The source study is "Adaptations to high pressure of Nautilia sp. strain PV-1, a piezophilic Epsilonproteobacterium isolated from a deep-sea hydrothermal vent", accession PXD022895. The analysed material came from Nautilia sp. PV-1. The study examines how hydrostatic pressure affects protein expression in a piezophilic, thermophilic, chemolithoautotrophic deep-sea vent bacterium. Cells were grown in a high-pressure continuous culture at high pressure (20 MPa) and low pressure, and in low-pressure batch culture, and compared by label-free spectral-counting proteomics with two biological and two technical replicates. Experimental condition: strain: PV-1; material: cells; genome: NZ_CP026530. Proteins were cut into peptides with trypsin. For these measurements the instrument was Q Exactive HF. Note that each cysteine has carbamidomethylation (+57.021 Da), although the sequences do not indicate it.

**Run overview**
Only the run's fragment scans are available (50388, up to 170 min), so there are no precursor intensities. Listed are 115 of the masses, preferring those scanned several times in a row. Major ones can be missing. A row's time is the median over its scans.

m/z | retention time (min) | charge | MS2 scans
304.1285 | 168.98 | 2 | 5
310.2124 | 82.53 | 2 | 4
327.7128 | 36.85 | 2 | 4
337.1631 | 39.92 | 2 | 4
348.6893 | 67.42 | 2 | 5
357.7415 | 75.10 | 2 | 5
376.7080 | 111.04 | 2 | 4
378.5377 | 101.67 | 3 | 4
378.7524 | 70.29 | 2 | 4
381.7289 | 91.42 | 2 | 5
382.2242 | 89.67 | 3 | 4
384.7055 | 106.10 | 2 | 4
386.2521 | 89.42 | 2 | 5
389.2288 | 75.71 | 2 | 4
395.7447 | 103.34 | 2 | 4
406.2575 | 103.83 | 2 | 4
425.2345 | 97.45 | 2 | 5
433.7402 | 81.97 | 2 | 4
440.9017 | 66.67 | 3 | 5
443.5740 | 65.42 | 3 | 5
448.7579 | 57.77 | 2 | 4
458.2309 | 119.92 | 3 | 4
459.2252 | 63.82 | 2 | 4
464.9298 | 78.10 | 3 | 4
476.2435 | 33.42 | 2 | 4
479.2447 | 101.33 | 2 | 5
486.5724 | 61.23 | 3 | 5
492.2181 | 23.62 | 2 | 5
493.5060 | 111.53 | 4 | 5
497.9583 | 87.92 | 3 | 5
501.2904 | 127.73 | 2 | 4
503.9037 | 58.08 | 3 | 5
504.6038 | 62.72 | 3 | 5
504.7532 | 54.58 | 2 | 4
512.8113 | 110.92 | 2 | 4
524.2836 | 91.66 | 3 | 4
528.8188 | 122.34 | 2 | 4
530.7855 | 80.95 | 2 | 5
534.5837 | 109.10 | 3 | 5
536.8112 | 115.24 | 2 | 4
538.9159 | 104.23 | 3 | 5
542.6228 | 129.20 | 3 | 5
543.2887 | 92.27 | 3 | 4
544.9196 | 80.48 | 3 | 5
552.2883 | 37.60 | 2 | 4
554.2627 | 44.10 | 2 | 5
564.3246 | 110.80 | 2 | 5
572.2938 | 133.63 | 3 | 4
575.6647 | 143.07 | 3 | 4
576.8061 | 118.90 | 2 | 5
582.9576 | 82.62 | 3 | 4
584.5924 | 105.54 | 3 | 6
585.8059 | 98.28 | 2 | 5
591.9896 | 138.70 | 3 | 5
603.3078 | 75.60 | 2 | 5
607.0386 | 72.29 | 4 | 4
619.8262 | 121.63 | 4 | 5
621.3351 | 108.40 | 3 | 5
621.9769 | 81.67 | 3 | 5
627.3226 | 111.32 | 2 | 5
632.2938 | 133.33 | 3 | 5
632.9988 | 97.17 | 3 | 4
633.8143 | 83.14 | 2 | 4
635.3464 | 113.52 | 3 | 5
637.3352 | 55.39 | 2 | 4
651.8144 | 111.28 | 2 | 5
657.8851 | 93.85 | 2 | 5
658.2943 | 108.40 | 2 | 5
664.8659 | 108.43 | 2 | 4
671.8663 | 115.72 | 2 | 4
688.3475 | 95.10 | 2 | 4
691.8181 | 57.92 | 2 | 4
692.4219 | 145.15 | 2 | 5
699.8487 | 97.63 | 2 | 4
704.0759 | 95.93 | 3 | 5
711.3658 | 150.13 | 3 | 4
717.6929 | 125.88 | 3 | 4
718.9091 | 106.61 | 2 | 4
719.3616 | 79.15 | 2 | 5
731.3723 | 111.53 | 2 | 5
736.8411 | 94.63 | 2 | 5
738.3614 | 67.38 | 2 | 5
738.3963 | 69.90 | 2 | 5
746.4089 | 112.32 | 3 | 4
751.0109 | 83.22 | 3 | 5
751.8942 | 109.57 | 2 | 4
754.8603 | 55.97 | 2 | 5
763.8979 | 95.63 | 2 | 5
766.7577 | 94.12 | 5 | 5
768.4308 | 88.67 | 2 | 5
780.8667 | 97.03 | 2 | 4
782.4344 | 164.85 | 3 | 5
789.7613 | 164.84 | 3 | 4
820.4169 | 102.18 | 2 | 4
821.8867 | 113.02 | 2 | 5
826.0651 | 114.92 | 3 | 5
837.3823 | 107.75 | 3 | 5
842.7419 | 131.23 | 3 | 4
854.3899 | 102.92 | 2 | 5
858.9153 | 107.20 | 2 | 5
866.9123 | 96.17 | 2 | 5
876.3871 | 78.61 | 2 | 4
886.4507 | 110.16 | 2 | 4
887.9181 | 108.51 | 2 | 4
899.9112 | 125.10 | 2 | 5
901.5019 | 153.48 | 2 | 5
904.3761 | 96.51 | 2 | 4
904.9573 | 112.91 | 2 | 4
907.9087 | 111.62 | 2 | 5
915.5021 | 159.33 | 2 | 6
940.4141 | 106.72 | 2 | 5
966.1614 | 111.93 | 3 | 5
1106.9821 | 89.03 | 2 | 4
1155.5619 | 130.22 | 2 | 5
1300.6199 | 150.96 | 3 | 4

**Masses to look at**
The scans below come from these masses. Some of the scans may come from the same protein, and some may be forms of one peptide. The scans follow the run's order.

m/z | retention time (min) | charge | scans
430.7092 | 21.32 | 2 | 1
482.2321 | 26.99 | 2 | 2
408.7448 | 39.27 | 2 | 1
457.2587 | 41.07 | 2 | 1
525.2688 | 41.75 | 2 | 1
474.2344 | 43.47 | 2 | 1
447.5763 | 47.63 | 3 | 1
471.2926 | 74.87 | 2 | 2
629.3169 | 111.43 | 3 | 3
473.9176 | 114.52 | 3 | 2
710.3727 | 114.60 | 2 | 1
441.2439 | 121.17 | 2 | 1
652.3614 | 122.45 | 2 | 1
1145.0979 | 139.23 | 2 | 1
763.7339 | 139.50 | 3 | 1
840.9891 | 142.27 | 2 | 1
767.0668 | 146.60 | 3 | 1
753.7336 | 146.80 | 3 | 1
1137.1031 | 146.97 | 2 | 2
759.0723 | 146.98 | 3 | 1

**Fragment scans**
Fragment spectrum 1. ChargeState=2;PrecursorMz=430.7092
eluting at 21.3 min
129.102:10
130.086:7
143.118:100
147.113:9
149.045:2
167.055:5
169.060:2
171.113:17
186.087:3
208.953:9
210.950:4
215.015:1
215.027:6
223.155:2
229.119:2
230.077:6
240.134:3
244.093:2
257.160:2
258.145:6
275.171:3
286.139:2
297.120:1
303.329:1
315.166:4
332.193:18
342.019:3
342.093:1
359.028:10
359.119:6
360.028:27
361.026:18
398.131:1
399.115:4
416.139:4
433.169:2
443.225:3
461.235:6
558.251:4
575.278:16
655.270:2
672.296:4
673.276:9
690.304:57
Peaks accounted for: 147.113 = y1; 275.171 = y2; 332.193 = y3; 461.235 = y4; 575.278 = y5; 690.304 = y6; 171.113 = b2; 286.139 = b3; 129.102 = y1-18; 130.086 = y1-17; 257.160 = y2-18; 315.166 = y3-17; 443.225 = y4-18; 558.251 = y5-17; 672.296 = y6-18; 673.276 = y6-17; 143.118 = a2; 258.145 = a3; 186.087 = internal GQ; 229.119 = internal LD; 230.077 = internal DN; 244.093 = internal NE; 359.119 = internal DNE; 416.139 = internal DNEG
Possible identities:
- GLDNEGQK	0.99
Protein: Fructose-bisphosphate aldolase (fbaA, B9L8T6, Nautilia profundicola)

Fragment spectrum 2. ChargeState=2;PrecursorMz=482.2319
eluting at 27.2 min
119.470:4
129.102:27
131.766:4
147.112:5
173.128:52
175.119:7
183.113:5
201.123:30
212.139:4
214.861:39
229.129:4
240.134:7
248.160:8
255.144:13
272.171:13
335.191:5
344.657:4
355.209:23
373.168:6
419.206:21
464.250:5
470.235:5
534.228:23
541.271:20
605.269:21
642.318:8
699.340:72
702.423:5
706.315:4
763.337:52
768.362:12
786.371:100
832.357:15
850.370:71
Peaks accounted for: 175.119 = y1; 272.171 = y2; 419.206 = y3; 534.228 = y4; 605.269 = y5; 706.315 = y6; 763.337 = y7; 850.370 = y8; 201.123 = b2; 255.144 = y2-17; 355.209 = y3-64; 470.235 = y4-64; 541.271 = y5-64; 642.318 = y6-64; 344.657 = y6-18(2+); 699.340 = y7-64; 373.168 = y7-18(2+); 786.371 = y8-64; 832.357 = y8-18; 183.113 = b2-18; 240.134 = b3-18; 173.128 = a2
Possible identities:
- ISGTADM(ox)PR	0.99
Protein: Large ribosomal subunit protein uL18 (rplR, B9L6L7, Nautilia profundicola)

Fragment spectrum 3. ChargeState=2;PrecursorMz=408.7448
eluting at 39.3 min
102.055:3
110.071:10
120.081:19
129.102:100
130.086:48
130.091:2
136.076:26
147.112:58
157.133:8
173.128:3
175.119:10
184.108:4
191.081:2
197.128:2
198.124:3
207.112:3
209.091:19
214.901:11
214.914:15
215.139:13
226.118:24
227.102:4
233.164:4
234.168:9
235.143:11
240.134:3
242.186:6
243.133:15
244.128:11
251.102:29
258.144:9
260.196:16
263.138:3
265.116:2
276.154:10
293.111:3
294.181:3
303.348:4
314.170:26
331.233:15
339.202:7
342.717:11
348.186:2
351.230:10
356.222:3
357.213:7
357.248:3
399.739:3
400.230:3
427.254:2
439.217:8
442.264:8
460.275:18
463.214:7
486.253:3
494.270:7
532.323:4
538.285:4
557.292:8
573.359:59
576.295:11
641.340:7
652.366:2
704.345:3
Peaks accounted for: 147.112 = y1; 260.196 = y2; 331.233 = y3; 460.275 = y4; 351.230 = y6(2+); 357.213 = b3; 486.253 = b4; 557.292 = b5; 129.102 = y1-18; 130.086 = y1-17; 242.186 = y2-18; 442.264 = y4-18; 342.717 = y6-17(2+); 339.202 = b3-18; 652.366 = b6-18; 399.739 = precursor-18(2+); 400.230 = precursor-17(2+); 314.170 = internal EAI; 102.055 = imm E
Possible identities:
- DIKEAIK	0.45
- IKDEALK	0.30
- something unlisted	0.25
The fragments do not clearly separate these candidates.

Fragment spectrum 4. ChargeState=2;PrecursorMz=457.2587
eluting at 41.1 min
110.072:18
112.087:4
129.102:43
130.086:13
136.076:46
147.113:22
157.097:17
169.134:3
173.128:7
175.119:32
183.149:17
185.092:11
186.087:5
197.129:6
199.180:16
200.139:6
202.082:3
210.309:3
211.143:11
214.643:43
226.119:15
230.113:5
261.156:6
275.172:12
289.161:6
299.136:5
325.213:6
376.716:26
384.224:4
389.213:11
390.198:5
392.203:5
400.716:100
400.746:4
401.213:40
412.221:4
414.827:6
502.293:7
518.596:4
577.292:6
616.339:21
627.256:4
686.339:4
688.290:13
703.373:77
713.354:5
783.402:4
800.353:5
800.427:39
Peaks accounted for: 147.113 = y1; 275.172 = y3; 389.213 = y4; 502.293 = y5; 616.339 = y6; 703.373 = y7; 800.427 = y8; 400.716 = y8(2+); 211.143 = b2; 412.221 = b4; 129.102 = y1-18; 130.086 = y1-17; 200.139 = y2-18; 686.339 = y7-17; 783.402 = y8-17; 392.203 = y8-17(2+); 183.149 = a2; 384.224 = a4; 157.097 = internal PS-28; 185.092 = internal PS; 202.082 = internal SN; 299.136 = internal PSN
Possible identities:
- LPSNINGAK	0.99
Protein: Large ribosomal subunit protein uL18 (rplR, B9L6L7, Nautilia profundicola)

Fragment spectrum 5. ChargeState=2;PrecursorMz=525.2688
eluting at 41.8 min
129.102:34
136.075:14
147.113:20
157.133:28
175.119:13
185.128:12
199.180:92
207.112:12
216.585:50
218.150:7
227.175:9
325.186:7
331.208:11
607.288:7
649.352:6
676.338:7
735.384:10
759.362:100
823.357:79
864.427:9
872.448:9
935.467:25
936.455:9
Peaks accounted for: 175.119 = y1; 331.208 = y3; 607.288 = y5; 823.357 = y7; 936.455 = y8; 227.175 = b2; 759.362 = y7-64; 872.448 = y8-64; 199.180 = a2
Possible identities:
- IISEM(ox)EGVR	0.90
Protein: WalR protein (NAMH_1720, B9L6W2, Nautilia profundicola)

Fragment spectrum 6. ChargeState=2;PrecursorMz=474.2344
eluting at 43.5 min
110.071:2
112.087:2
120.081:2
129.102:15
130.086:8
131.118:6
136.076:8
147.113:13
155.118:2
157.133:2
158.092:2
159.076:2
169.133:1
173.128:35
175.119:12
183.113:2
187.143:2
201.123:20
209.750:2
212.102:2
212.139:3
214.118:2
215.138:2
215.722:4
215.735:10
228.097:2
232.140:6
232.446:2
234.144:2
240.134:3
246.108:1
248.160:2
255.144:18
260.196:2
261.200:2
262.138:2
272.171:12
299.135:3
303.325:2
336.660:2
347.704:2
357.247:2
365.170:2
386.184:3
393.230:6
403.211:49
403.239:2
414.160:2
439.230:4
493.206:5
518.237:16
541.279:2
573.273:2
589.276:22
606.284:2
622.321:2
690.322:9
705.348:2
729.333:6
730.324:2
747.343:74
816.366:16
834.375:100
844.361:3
Compared with scan 2, this peptide measures about 16.00 Da lighter. Recurring here: that scan's b2, y1 and y2. Moved by the same mass: scan 2's y3 to 403.211, y4 to 518.237, y5 to 589.276, y6 to 690.322, y7 to 747.343.
Peaks accounted for: 175.119 = y1; 272.171 = y2; 403.211 = y3; 518.237 = y4; 589.276 = y5; 690.322 = y6; 747.343 = y7; 834.375 = y8; 201.123 = b2; 158.092 = y1-17; 255.144 = y2-17; 386.184 = y3-17; 336.660 = y6-18(2+); 729.333 = y7-18; 730.324 = y7-17; 365.170 = y7-18(2+); 816.366 = y8-18; 183.113 = b2-18; 240.134 = b3-18; 173.128 = a2; 159.076 = internal GT; 228.097 = internal SGT-18; 246.108 = internal SGT; 112.087 = imm R-17
Possible identities:
- ISGTADMPR	0.99
Protein: Large ribosomal subunit protein uL18 (rplR, B9L6L7, Nautilia profundicola)

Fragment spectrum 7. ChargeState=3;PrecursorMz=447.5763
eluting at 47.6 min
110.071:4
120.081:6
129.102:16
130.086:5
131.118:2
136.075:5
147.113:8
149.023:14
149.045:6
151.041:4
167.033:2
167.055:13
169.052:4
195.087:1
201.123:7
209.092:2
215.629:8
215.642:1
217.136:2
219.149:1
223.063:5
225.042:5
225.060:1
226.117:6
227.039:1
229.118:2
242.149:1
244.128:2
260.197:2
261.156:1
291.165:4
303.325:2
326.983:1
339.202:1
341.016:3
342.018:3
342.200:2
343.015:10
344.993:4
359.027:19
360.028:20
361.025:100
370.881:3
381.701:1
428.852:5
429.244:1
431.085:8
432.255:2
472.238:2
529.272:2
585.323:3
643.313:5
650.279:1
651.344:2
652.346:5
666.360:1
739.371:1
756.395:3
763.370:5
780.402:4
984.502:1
Peaks accounted for: 147.113 = y1; 291.165 = y3; 529.272 = y5; 643.313 = y6; 756.395 = y7; 984.502 = y9; 244.128 = b2; 472.238 = b4; 585.323 = b5; 129.102 = y1-18; 130.086 = y1-17; 739.371 = y7-17; 226.117 = b2-18; 339.202 = b3-18; 110.071 = imm H
Possible identities:
- DKIDIINTHSGK	0.90
Protein: WalR protein (NAMH_1720, B9L6W2, Nautilia profundicola)

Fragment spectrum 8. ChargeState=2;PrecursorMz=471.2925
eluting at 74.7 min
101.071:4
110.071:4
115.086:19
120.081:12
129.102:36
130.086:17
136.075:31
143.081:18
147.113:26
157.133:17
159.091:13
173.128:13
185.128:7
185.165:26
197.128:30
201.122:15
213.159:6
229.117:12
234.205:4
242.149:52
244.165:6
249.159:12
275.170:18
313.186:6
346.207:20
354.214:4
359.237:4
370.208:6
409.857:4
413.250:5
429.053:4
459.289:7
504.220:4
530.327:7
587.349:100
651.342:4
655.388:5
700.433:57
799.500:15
Peaks accounted for: 147.113 = y1; 275.170 = y3; 346.207 = y4; 459.289 = y5; 530.327 = y6; 587.349 = y7; 700.433 = y8; 799.500 = y9; 143.081 = b2; 242.149 = b3; 129.102 = y1-18; 130.086 = y1-17; 201.122 = y2-17; 115.086 = a2; 157.133 = internal AI-28; 185.128 = internal AI; 185.165 = internal VL-28; 213.159 = internal VL; 313.186 = internal GAIA
Possible identities:
- AAVLGAIAGAK	0.99
Protein: Fructose-bisphosphate aldolase (fbaA, B9L8T6, Nautilia profundicola)

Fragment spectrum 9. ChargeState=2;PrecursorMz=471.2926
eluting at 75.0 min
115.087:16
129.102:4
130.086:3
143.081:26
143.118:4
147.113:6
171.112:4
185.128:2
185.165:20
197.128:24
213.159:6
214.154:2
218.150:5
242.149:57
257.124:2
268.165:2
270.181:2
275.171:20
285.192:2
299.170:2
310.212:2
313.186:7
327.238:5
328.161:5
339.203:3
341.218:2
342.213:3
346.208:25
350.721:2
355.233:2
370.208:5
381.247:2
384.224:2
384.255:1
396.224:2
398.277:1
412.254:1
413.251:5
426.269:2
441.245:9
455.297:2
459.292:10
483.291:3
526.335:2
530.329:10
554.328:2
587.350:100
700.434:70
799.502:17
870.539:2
Same precursor as scan 8 and at about the same time. Recurring here: scan 8's y1, y3, y4, y5, y6, y7, y8 and y9.
Peaks accounted for: 147.113 = y1; 218.150 = y2; 275.171 = y3; 346.208 = y4; 459.292 = y5; 530.329 = y6; 587.350 = y7; 700.434 = y8; 350.721 = y8(2+); 799.502 = y9; 870.539 = y10; 143.081 = b2; 242.149 = b3; 355.233 = b4; 412.254 = b5; 483.291 = b6; 129.102 = y1-18; 130.086 = y1-17; 115.087 = a2; 214.154 = a3; 327.238 = a4; 455.297 = a6; 143.118 = internal AV-28; 171.112 = internal AV; 185.128 = internal AI; 185.165 = internal VL-28; 213.159 = internal VL; 270.181 = internal VLG; 313.186 = internal GAIA; 341.218 = internal AVLG
Possible identities:
- AAVLGAIAGAK	0.99
Protein: Fructose-bisphosphate aldolase (fbaA, B9L8T6, Nautilia profundicola)

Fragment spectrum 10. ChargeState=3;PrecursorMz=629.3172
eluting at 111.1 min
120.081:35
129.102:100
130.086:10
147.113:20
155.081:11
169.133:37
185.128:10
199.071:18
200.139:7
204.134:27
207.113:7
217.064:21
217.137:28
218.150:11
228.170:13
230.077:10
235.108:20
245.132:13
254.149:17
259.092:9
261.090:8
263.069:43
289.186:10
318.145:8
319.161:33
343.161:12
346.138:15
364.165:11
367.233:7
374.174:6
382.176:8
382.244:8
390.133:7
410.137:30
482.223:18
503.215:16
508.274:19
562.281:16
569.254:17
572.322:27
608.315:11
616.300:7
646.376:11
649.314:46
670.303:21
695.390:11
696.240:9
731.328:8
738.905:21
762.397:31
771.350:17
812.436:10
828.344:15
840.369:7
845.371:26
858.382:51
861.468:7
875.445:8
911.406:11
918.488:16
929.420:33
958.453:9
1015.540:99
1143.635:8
Peaks accounted for: 147.113 = y1; 218.150 = y2; 289.186 = y3; 562.281 = y6; 649.314 = y7; 762.397 = y8; 861.468 = y9; 918.488 = y10; 1015.540 = y11; 508.274 = y11(2+); 1143.635 = y12; 572.322 = y12(2+); 695.390 = y14(2+); 738.905 = y15(2+); 812.436 = y16(2+); 263.069 = b2; 410.137 = b3; 129.102 = y1-18; 130.086 = y1-17; 200.139 = y2-18; 199.071 = b2-64; 346.138 = b3-64; 254.149 = internal PGV; 364.165 = internal FSF-18; 367.233 = internal PGVL; 382.176 = internal FSF; 382.244 = internal VKPG; 120.081 = imm F
Possible identities:
- M(ox)DFSFVKPGVLSGSEAAK	0.99
Protein: Fructose-bisphosphate aldolase (fbaA, B9L8T6, Nautilia profundicola)

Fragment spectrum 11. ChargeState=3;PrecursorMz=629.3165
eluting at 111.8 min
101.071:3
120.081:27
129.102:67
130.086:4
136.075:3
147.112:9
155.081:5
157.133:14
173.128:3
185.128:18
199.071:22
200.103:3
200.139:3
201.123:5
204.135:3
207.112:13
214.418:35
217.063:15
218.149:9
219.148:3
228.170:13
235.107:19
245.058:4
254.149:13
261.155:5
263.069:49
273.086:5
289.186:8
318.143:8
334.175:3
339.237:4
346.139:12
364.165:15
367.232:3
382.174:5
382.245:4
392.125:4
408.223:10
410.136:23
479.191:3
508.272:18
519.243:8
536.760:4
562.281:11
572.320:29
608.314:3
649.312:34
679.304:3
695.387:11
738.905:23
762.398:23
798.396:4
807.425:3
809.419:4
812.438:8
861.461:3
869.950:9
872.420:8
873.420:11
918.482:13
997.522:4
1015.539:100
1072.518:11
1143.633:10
The same precursor as scan 10. Recurring here: that scan's y10, y11, y11(2+), y12, y12(2+), y14(2+), y15(2+) and y16(2+).
Peaks accounted for: 147.112 = y1; 218.149 = y2; 289.186 = y3; 562.281 = y6; 649.312 = y7; 762.398 = y8; 861.461 = y9; 918.482 = y10; 1015.539 = y11; 508.272 = y11(2+); 1143.633 = y12; 572.320 = y12(2+); 695.387 = y14(2+); 738.905 = y15(2+); 812.438 = y16(2+); 869.950 = y17(2+); 263.069 = b2; 410.136 = b3; 129.102 = y1-18; 130.086 = y1-17; 200.139 = y2-18; 201.123 = y2-17; 997.522 = y11-18; 199.071 = b2-64; 245.058 = b2-18; 346.139 = b3-64; 392.125 = b3-18; 679.304 = b6-64; 155.081 = internal PG; 207.112 = internal FS-28; 228.170 = internal VK; 235.107 = internal FS; 254.149 = internal PGV; 334.175 = internal SFV; 364.165 = internal FSF-18; 367.232 = internal PGVL; 382.174 = internal FSF; 382.245 = internal VKPG; 120.081 = imm F
Possible identities:
- M(ox)DFSFVKPGVLSGSEAAK	0.99
Protein: Fructose-bisphosphate aldolase (fbaA, B9L8T6, Nautilia profundicola)

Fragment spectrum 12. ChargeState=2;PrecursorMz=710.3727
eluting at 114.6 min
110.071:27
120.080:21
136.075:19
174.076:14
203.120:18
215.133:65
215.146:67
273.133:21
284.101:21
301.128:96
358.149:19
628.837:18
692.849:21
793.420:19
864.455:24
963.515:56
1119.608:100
Peaks accounted for: 793.420 = y7; 864.455 = y8; 963.515 = y9; 1119.608 = y11; 628.837 = y12(2+); 301.128 = b2; 358.149 = b3; 273.133 = a2; 110.071 = imm H; 120.080 = imm F; 136.075 = imm Y
Possible identities:
- YHGVVAAFADTLR	0.99
Protein: Large ribosomal subunit protein uL18 (rplR, B9L6L7, Nautilia profundicola)

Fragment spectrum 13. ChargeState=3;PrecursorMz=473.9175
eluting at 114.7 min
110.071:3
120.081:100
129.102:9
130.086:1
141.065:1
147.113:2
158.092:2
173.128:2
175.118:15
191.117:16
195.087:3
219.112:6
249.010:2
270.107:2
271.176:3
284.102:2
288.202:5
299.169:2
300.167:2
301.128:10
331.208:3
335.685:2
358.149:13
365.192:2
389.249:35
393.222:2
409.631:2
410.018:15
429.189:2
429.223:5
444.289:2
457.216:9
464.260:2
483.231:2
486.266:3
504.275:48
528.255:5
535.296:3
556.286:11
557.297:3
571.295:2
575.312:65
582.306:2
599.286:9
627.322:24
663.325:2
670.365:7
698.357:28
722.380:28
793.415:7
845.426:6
The same neutral mass as scan 12, at another charge and at about the same time. Shared peaks include that scan's b2, b3 and y7.
Peaks accounted for: 175.118 = y1; 288.202 = y2; 389.249 = y3; 504.275 = y4; 575.312 = y5; 722.380 = y6; 793.415 = y7; 301.128 = b2; 358.149 = b3; 457.216 = b4; 556.286 = b5; 627.322 = b6; 698.357 = b7; 845.426 = b8; 158.092 = y1-17; 271.176 = y2-17; 486.266 = y4-18; 557.297 = y5-18; 429.223 = a4; 670.365 = a7; 191.117 = internal AF-28; 195.087 = internal HG; 219.112 = internal AF; 393.222 = internal HGVV; 110.071 = imm H; 120.081 = imm F
Possible identities:
- YHGVVAAFADTLR	0.99
Protein: Large ribosomal subunit protein uL18 (rplR, B9L6L7, Nautilia profundicola)

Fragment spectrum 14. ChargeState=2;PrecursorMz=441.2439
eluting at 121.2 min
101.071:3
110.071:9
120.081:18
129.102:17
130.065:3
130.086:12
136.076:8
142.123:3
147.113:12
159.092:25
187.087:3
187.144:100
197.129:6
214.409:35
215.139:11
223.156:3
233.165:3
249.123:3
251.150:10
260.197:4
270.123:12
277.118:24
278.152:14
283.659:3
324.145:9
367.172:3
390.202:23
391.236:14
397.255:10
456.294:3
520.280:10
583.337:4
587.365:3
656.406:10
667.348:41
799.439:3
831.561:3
Peaks accounted for: 147.113 = y1; 278.152 = y2; 391.236 = y3; 520.280 = y4; 667.348 = y5; 215.139 = b2; 129.102 = y1-18; 130.086 = y1-17; 197.129 = b2-18; 187.144 = a2; 249.123 = internal FE-28; 277.118 = internal FE; 390.202 = internal LFE; 120.081 = imm F
Possible identities:
- TLFELMK	0.90
Protein: WalR protein (NAMH_1720, B9L6W2, Nautilia profundicola)

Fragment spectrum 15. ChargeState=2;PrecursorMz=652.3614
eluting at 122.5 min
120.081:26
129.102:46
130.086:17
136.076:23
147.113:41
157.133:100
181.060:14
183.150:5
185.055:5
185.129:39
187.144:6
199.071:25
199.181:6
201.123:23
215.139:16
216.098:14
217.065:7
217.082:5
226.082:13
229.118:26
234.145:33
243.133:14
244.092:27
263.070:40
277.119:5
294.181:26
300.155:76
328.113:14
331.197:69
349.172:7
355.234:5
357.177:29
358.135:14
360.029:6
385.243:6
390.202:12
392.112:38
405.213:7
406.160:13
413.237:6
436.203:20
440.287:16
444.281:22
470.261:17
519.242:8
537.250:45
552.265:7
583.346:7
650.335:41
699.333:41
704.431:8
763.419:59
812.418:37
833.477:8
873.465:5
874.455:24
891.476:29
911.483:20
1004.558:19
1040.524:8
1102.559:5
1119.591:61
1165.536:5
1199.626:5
Peaks accounted for: 147.113 = y1; 234.145 = y2; 349.172 = y3; 436.203 = y4; 537.250 = y5; 650.335 = y6; 763.419 = y7; 891.476 = y8; 1004.558 = y9; 1119.591 = y10; 185.129 = b2; 300.155 = b3; 413.237 = b4; 129.102 = y1-18; 130.086 = y1-17; 519.242 = y5-18; 873.465 = y8-18; 874.455 = y8-17; 1102.559 = y10-17; 157.133 = a2; 385.243 = a4; 187.144 = internal LT-28; 201.123 = internal ID-28; 215.139 = internal LT; 229.118 = internal ID; 355.234 = internal LQL; 357.177 = internal DLQ; 470.261 = internal IDLQ
Possible identities:
- AIDLQLLTSDSK	0.99
Protein: WalR protein (NAMH_1720, B9L6W2, Nautilia profundicola)
Probably co-isolated: NENLEFILPSK, charge 2, m/z 652.35; its peaks: 244.092 = b2; 331.197 = y3; 358.135 = b3; 444.281 = y4; 704.431 = y6; 833.477 = y7

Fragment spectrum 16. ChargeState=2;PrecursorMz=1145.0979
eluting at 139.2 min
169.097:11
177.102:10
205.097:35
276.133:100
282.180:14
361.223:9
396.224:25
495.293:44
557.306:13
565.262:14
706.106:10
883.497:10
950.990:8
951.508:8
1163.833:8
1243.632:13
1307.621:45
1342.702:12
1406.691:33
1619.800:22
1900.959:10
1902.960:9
Peaks accounted for: 565.262 = y5; 1307.621 = y13; 1406.691 = y14; 1619.800 = y16; 1900.959 = y19; 950.990 = y19(2+); 205.097 = b2; 276.133 = b3; 557.306 = b6; 883.497 = b9; 177.102 = a2; 169.097 = internal PA; 282.180 = internal ALP; 396.224 = internal PAIN; 495.293 = internal PAINV
Possible identities:
- GFALPAINVVGTNSVNAVM(ox)EAAK	0.90
Protein: Fructose-bisphosphate aldolase (fbaA, B9L8T6, Nautilia profundicola)

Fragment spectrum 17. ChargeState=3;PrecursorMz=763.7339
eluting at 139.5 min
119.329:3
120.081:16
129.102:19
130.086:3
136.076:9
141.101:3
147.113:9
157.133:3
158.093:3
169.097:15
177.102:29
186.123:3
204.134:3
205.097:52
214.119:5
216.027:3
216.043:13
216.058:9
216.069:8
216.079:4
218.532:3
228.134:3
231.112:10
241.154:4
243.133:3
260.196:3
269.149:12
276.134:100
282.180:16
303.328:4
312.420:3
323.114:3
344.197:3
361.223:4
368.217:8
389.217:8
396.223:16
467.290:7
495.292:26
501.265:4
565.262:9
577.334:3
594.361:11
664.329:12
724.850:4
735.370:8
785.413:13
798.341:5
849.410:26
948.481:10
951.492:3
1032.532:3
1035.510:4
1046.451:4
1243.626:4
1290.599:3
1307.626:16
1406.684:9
The same neutral mass as scan 16, at another charge and at about the same time. The peaks in common include scan 16's b2, b3, y5, y13 and y14.
Peaks accounted for: 147.113 = y1; 565.262 = y5; 664.329 = y6; 735.370 = y7; 849.410 = y8; 948.481 = y9; 1035.510 = y10; 1307.626 = y13; 1406.684 = y14; 205.097 = b2; 276.134 = b3; 389.217 = b4; 129.102 = y1-18; 130.086 = y1-17; 501.265 = y5-64; 785.413 = y8-64; 1243.626 = y13-64; 1290.599 = y13-17; 177.102 = a2; 361.223 = a4; 141.101 = internal PA-28; 169.097 = internal PA; 186.123 = internal NV-28; 214.119 = internal NV; 228.134 = internal IN; 282.180 = internal ALP; 396.223 = internal PAIN; 495.292 = internal PAINV; 594.361 = internal PAINVV; 120.081 = imm F
Possible identities:
- GFALPAINVVGTNSVNAVM(ox)EAAK	0.99
Protein: Fructose-bisphosphate aldolase (fbaA, B9L8T6, Nautilia profundicola)

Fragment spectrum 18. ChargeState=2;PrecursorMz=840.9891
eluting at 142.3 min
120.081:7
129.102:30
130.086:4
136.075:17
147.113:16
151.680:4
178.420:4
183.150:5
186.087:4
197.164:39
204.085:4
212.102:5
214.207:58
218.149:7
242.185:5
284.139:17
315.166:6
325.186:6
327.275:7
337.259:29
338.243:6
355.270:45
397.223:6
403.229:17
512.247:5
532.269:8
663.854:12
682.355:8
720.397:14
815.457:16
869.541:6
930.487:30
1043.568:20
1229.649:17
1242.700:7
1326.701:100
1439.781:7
Peaks accounted for: 147.113 = y1; 218.149 = y2; 403.229 = y4; 532.269 = y5; 815.457 = y8; 930.487 = y9; 1043.568 = y10; 1229.649 = y11; 1326.701 = y12; 663.854 = y12(2+); 1439.781 = y13; 720.397 = y13(2+); 242.185 = b2; 355.270 = b3; 129.102 = y1-18; 130.086 = y1-17; 315.166 = y3-17; 337.259 = b3-18; 338.243 = b3-17; 327.275 = a3; 186.087 = internal AN; 284.139 = internal PW; 397.223 = internal LPW; 512.247 = internal PWID; 682.355 = internal PWIDGL
Possible identities:
- KLLPWIDGLIEANAK	0.99
Protein: Fructose-bisphosphate aldolase (fbaA, B9L8T6, Nautilia profundicola)

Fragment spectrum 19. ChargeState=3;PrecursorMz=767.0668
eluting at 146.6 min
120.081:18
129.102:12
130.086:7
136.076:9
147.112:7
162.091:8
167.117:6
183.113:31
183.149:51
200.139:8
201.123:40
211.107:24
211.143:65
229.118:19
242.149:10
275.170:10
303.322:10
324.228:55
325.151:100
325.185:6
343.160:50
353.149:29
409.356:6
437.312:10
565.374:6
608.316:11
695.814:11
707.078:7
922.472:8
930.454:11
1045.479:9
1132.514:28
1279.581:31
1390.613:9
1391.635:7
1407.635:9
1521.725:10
Peaks accounted for: 147.112 = y1; 275.170 = y3; 608.316 = y5; 930.454 = y9; 1045.479 = y10; 1132.514 = y11; 1279.581 = y12; 1407.635 = y13; 922.472 = y17(2+); 229.118 = b2; 343.160 = b3; 129.102 = y1-18; 130.086 = y1-17; 1390.613 = y13-17; 695.814 = y13-17(2+); 211.107 = b2-18; 325.151 = b3-18; 201.123 = a2; 183.149 = internal LP-28; 211.143 = internal LP; 242.149 = internal IQ; 324.228 = internal LPI; 325.185 = internal NLP; 437.312 = internal LPII; 120.081 = imm F
Possible identities:
- EVNLPIIIQFSN(deam)GGAHFWAGK	0.98
Protein: Fructose-bisphosphate aldolase (fbaA, B9L8T6, Nautilia profundicola)

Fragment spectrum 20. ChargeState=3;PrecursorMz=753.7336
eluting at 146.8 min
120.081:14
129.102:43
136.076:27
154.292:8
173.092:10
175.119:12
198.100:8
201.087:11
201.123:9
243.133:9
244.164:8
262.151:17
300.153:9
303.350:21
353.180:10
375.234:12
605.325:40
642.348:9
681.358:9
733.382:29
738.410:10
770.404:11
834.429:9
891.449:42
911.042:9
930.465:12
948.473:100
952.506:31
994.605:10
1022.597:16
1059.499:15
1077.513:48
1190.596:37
Peaks accounted for: none made
Possible identities: no peptide assigned

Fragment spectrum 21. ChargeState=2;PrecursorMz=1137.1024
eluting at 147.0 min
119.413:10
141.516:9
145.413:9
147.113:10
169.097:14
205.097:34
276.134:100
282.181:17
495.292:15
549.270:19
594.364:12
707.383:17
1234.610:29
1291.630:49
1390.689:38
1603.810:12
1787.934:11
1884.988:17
Against scan 17, this peptide measures about 15.99 Da lighter. Shared peaks include that scan's b2, b3 and y1. Moved by the same mass: that scan's y5 to 549.270, y13 to 1291.630, y14 to 1390.689.
Peaks accounted for: 147.113 = y1; 549.270 = y5; 1234.610 = y12; 1291.630 = y13; 1390.689 = y14; 1603.810 = y16; 1787.934 = y18; 1884.988 = y19; 205.097 = b2; 276.134 = b3; 169.097 = internal PA; 282.181 = internal ALP; 495.292 = internal PAINV; 594.364 = internal PAINVV
Possible identities:
- GFALPAINVVGTNSVNAVMEAAK	0.90
Protein: Fructose-bisphosphate aldolase (fbaA, B9L8T6, Nautilia profundicola)

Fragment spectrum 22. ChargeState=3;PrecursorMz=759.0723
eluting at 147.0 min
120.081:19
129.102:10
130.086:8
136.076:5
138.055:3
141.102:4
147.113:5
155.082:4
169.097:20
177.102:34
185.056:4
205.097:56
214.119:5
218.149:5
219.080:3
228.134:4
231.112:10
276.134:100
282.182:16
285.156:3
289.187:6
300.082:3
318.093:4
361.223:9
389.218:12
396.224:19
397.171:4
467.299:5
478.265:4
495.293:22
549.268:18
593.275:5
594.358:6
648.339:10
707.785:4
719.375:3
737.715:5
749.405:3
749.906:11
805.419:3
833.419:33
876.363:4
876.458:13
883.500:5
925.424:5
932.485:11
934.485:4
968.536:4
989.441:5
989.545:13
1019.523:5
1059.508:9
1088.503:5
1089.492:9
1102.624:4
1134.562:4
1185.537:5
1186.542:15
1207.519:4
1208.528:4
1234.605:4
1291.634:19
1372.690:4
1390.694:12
Peaks accounted for: 147.113 = y1; 218.149 = y2; 289.187 = y3; 549.268 = y5; 648.339 = y6; 719.375 = y7; 833.419 = y8; 932.485 = y9; 1019.523 = y10; 1234.605 = y12; 1291.634 = y13; 1390.694 = y14; 205.097 = b2; 276.134 = b3; 389.218 = b4; 883.500 = b9; 129.102 = y1-18; 130.086 = y1-17; 1372.690 = y14-18; 934.485 = y19-17(2+); 177.102 = a2; 361.223 = a4; 141.102 = internal PA-28; 169.097 = internal PA; 214.119 = internal NV; 228.134 = internal IN; 282.182 = internal ALP; 285.156 = internal VNA; 396.224 = internal PAIN; 495.293 = internal PAINV; 594.358 = internal PAINVV; 120.081 = imm F
Possible identities:
- GFALPAINVVGTNSVNAVMEAAK selected as M+2	0.99
Protein: Fructose-bisphosphate aldolase (fbaA, B9L8T6, Nautilia profundicola)

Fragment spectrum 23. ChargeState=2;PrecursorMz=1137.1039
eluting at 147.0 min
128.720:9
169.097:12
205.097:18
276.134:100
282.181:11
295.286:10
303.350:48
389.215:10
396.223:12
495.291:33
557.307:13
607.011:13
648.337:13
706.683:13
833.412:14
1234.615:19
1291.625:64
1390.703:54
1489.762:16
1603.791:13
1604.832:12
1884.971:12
The same precursor as scan 21 and at about the same time. Shared peaks include that scan's b2, b3, y12, y13, y14, y16 and y19.
Peaks accounted for: 648.337 = y6; 833.412 = y8; 1234.615 = y12; 1291.625 = y13; 1390.703 = y14; 1489.762 = y15; 1603.791 = y16; 1884.971 = y19; 205.097 = b2; 276.134 = b3; 389.215 = b4; 557.307 = b6; 169.097 = internal PA; 282.181 = internal ALP; 396.223 = internal PAIN; 495.291 = internal PAINV
Possible identities:
- GFALPAINVVGTNSVNAVMEAAK	0.99
Protein: Fructose-bisphosphate aldolase (fbaA, B9L8T6, Nautilia profundicola)

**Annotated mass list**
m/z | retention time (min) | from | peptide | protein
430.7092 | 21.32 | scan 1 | GLDNEGQK | fbaA
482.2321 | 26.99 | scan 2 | ISGTADM(ox)PR | rplR
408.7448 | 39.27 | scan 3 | DIKEAIK (only a guess) | -
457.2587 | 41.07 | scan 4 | LPSNINGAK | rplR
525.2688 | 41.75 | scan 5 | IISEM(ox)EGVR | WalR protein (B9L6W2)
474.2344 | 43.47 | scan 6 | ISGTADMPR | rplR
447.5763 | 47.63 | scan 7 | DKIDIINTHSGK | WalR protein (B9L6W2)
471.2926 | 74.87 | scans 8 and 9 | AAVLGAIAGAK | fbaA
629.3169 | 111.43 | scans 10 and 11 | M(ox)DFSFVKPGVLSGSEAAK | fbaA
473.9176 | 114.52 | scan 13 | YHGVVAAFADTLR | rplR
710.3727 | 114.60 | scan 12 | YHGVVAAFADTLR | rplR
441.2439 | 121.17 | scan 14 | TLFELMK | WalR protein (B9L6W2)
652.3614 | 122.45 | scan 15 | AIDLQLLTSDSK | WalR protein (B9L6W2)
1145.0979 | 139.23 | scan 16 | GFALPAINVVGTNSVNAVM(ox)EAAK | fbaA
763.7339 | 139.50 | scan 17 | GFALPAINVVGTNSVNAVM(ox)EAAK | fbaA
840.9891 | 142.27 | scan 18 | KLLPWIDGLIEANAK | fbaA
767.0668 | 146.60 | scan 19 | EVNLPIIIQFSN(deam)GGAHFWAGK | fbaA
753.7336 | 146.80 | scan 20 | unlabelled | -
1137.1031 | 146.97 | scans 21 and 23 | GFALPAINVVGTNSVNAVMEAAK | fbaA
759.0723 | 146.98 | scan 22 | GFALPAINVVGTNSVNAVMEAAK selected as M+2 | fbaA

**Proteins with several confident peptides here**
- Scans 1, 8, 9, 10, 11, 16, 17, 18, 19, 21, 22 and 23: 6 peptides of Fructose-bisphosphate aldolase (fbaA, B9L8T6, Nautilia profundicola). These scans cover residues 1-18, 27-89 and 112-126 of its 354 residues.
- Scans 2, 4, 6, 12 and 13: 3 peptides of Large ribosomal subunit protein uL18 (rplR, B9L6L7, Nautilia profundicola). These scans cover residues 25-33, 68-76 and 103-115 of its 121 residues.
- Scans 5, 7, 14 and 15: 4 peptides of WalR protein (NAMH_1720, B9L6W2, Nautilia profundicola). These scans cover residues 19-27, 67-73, 78-89 and 256-267 of its 355 residues.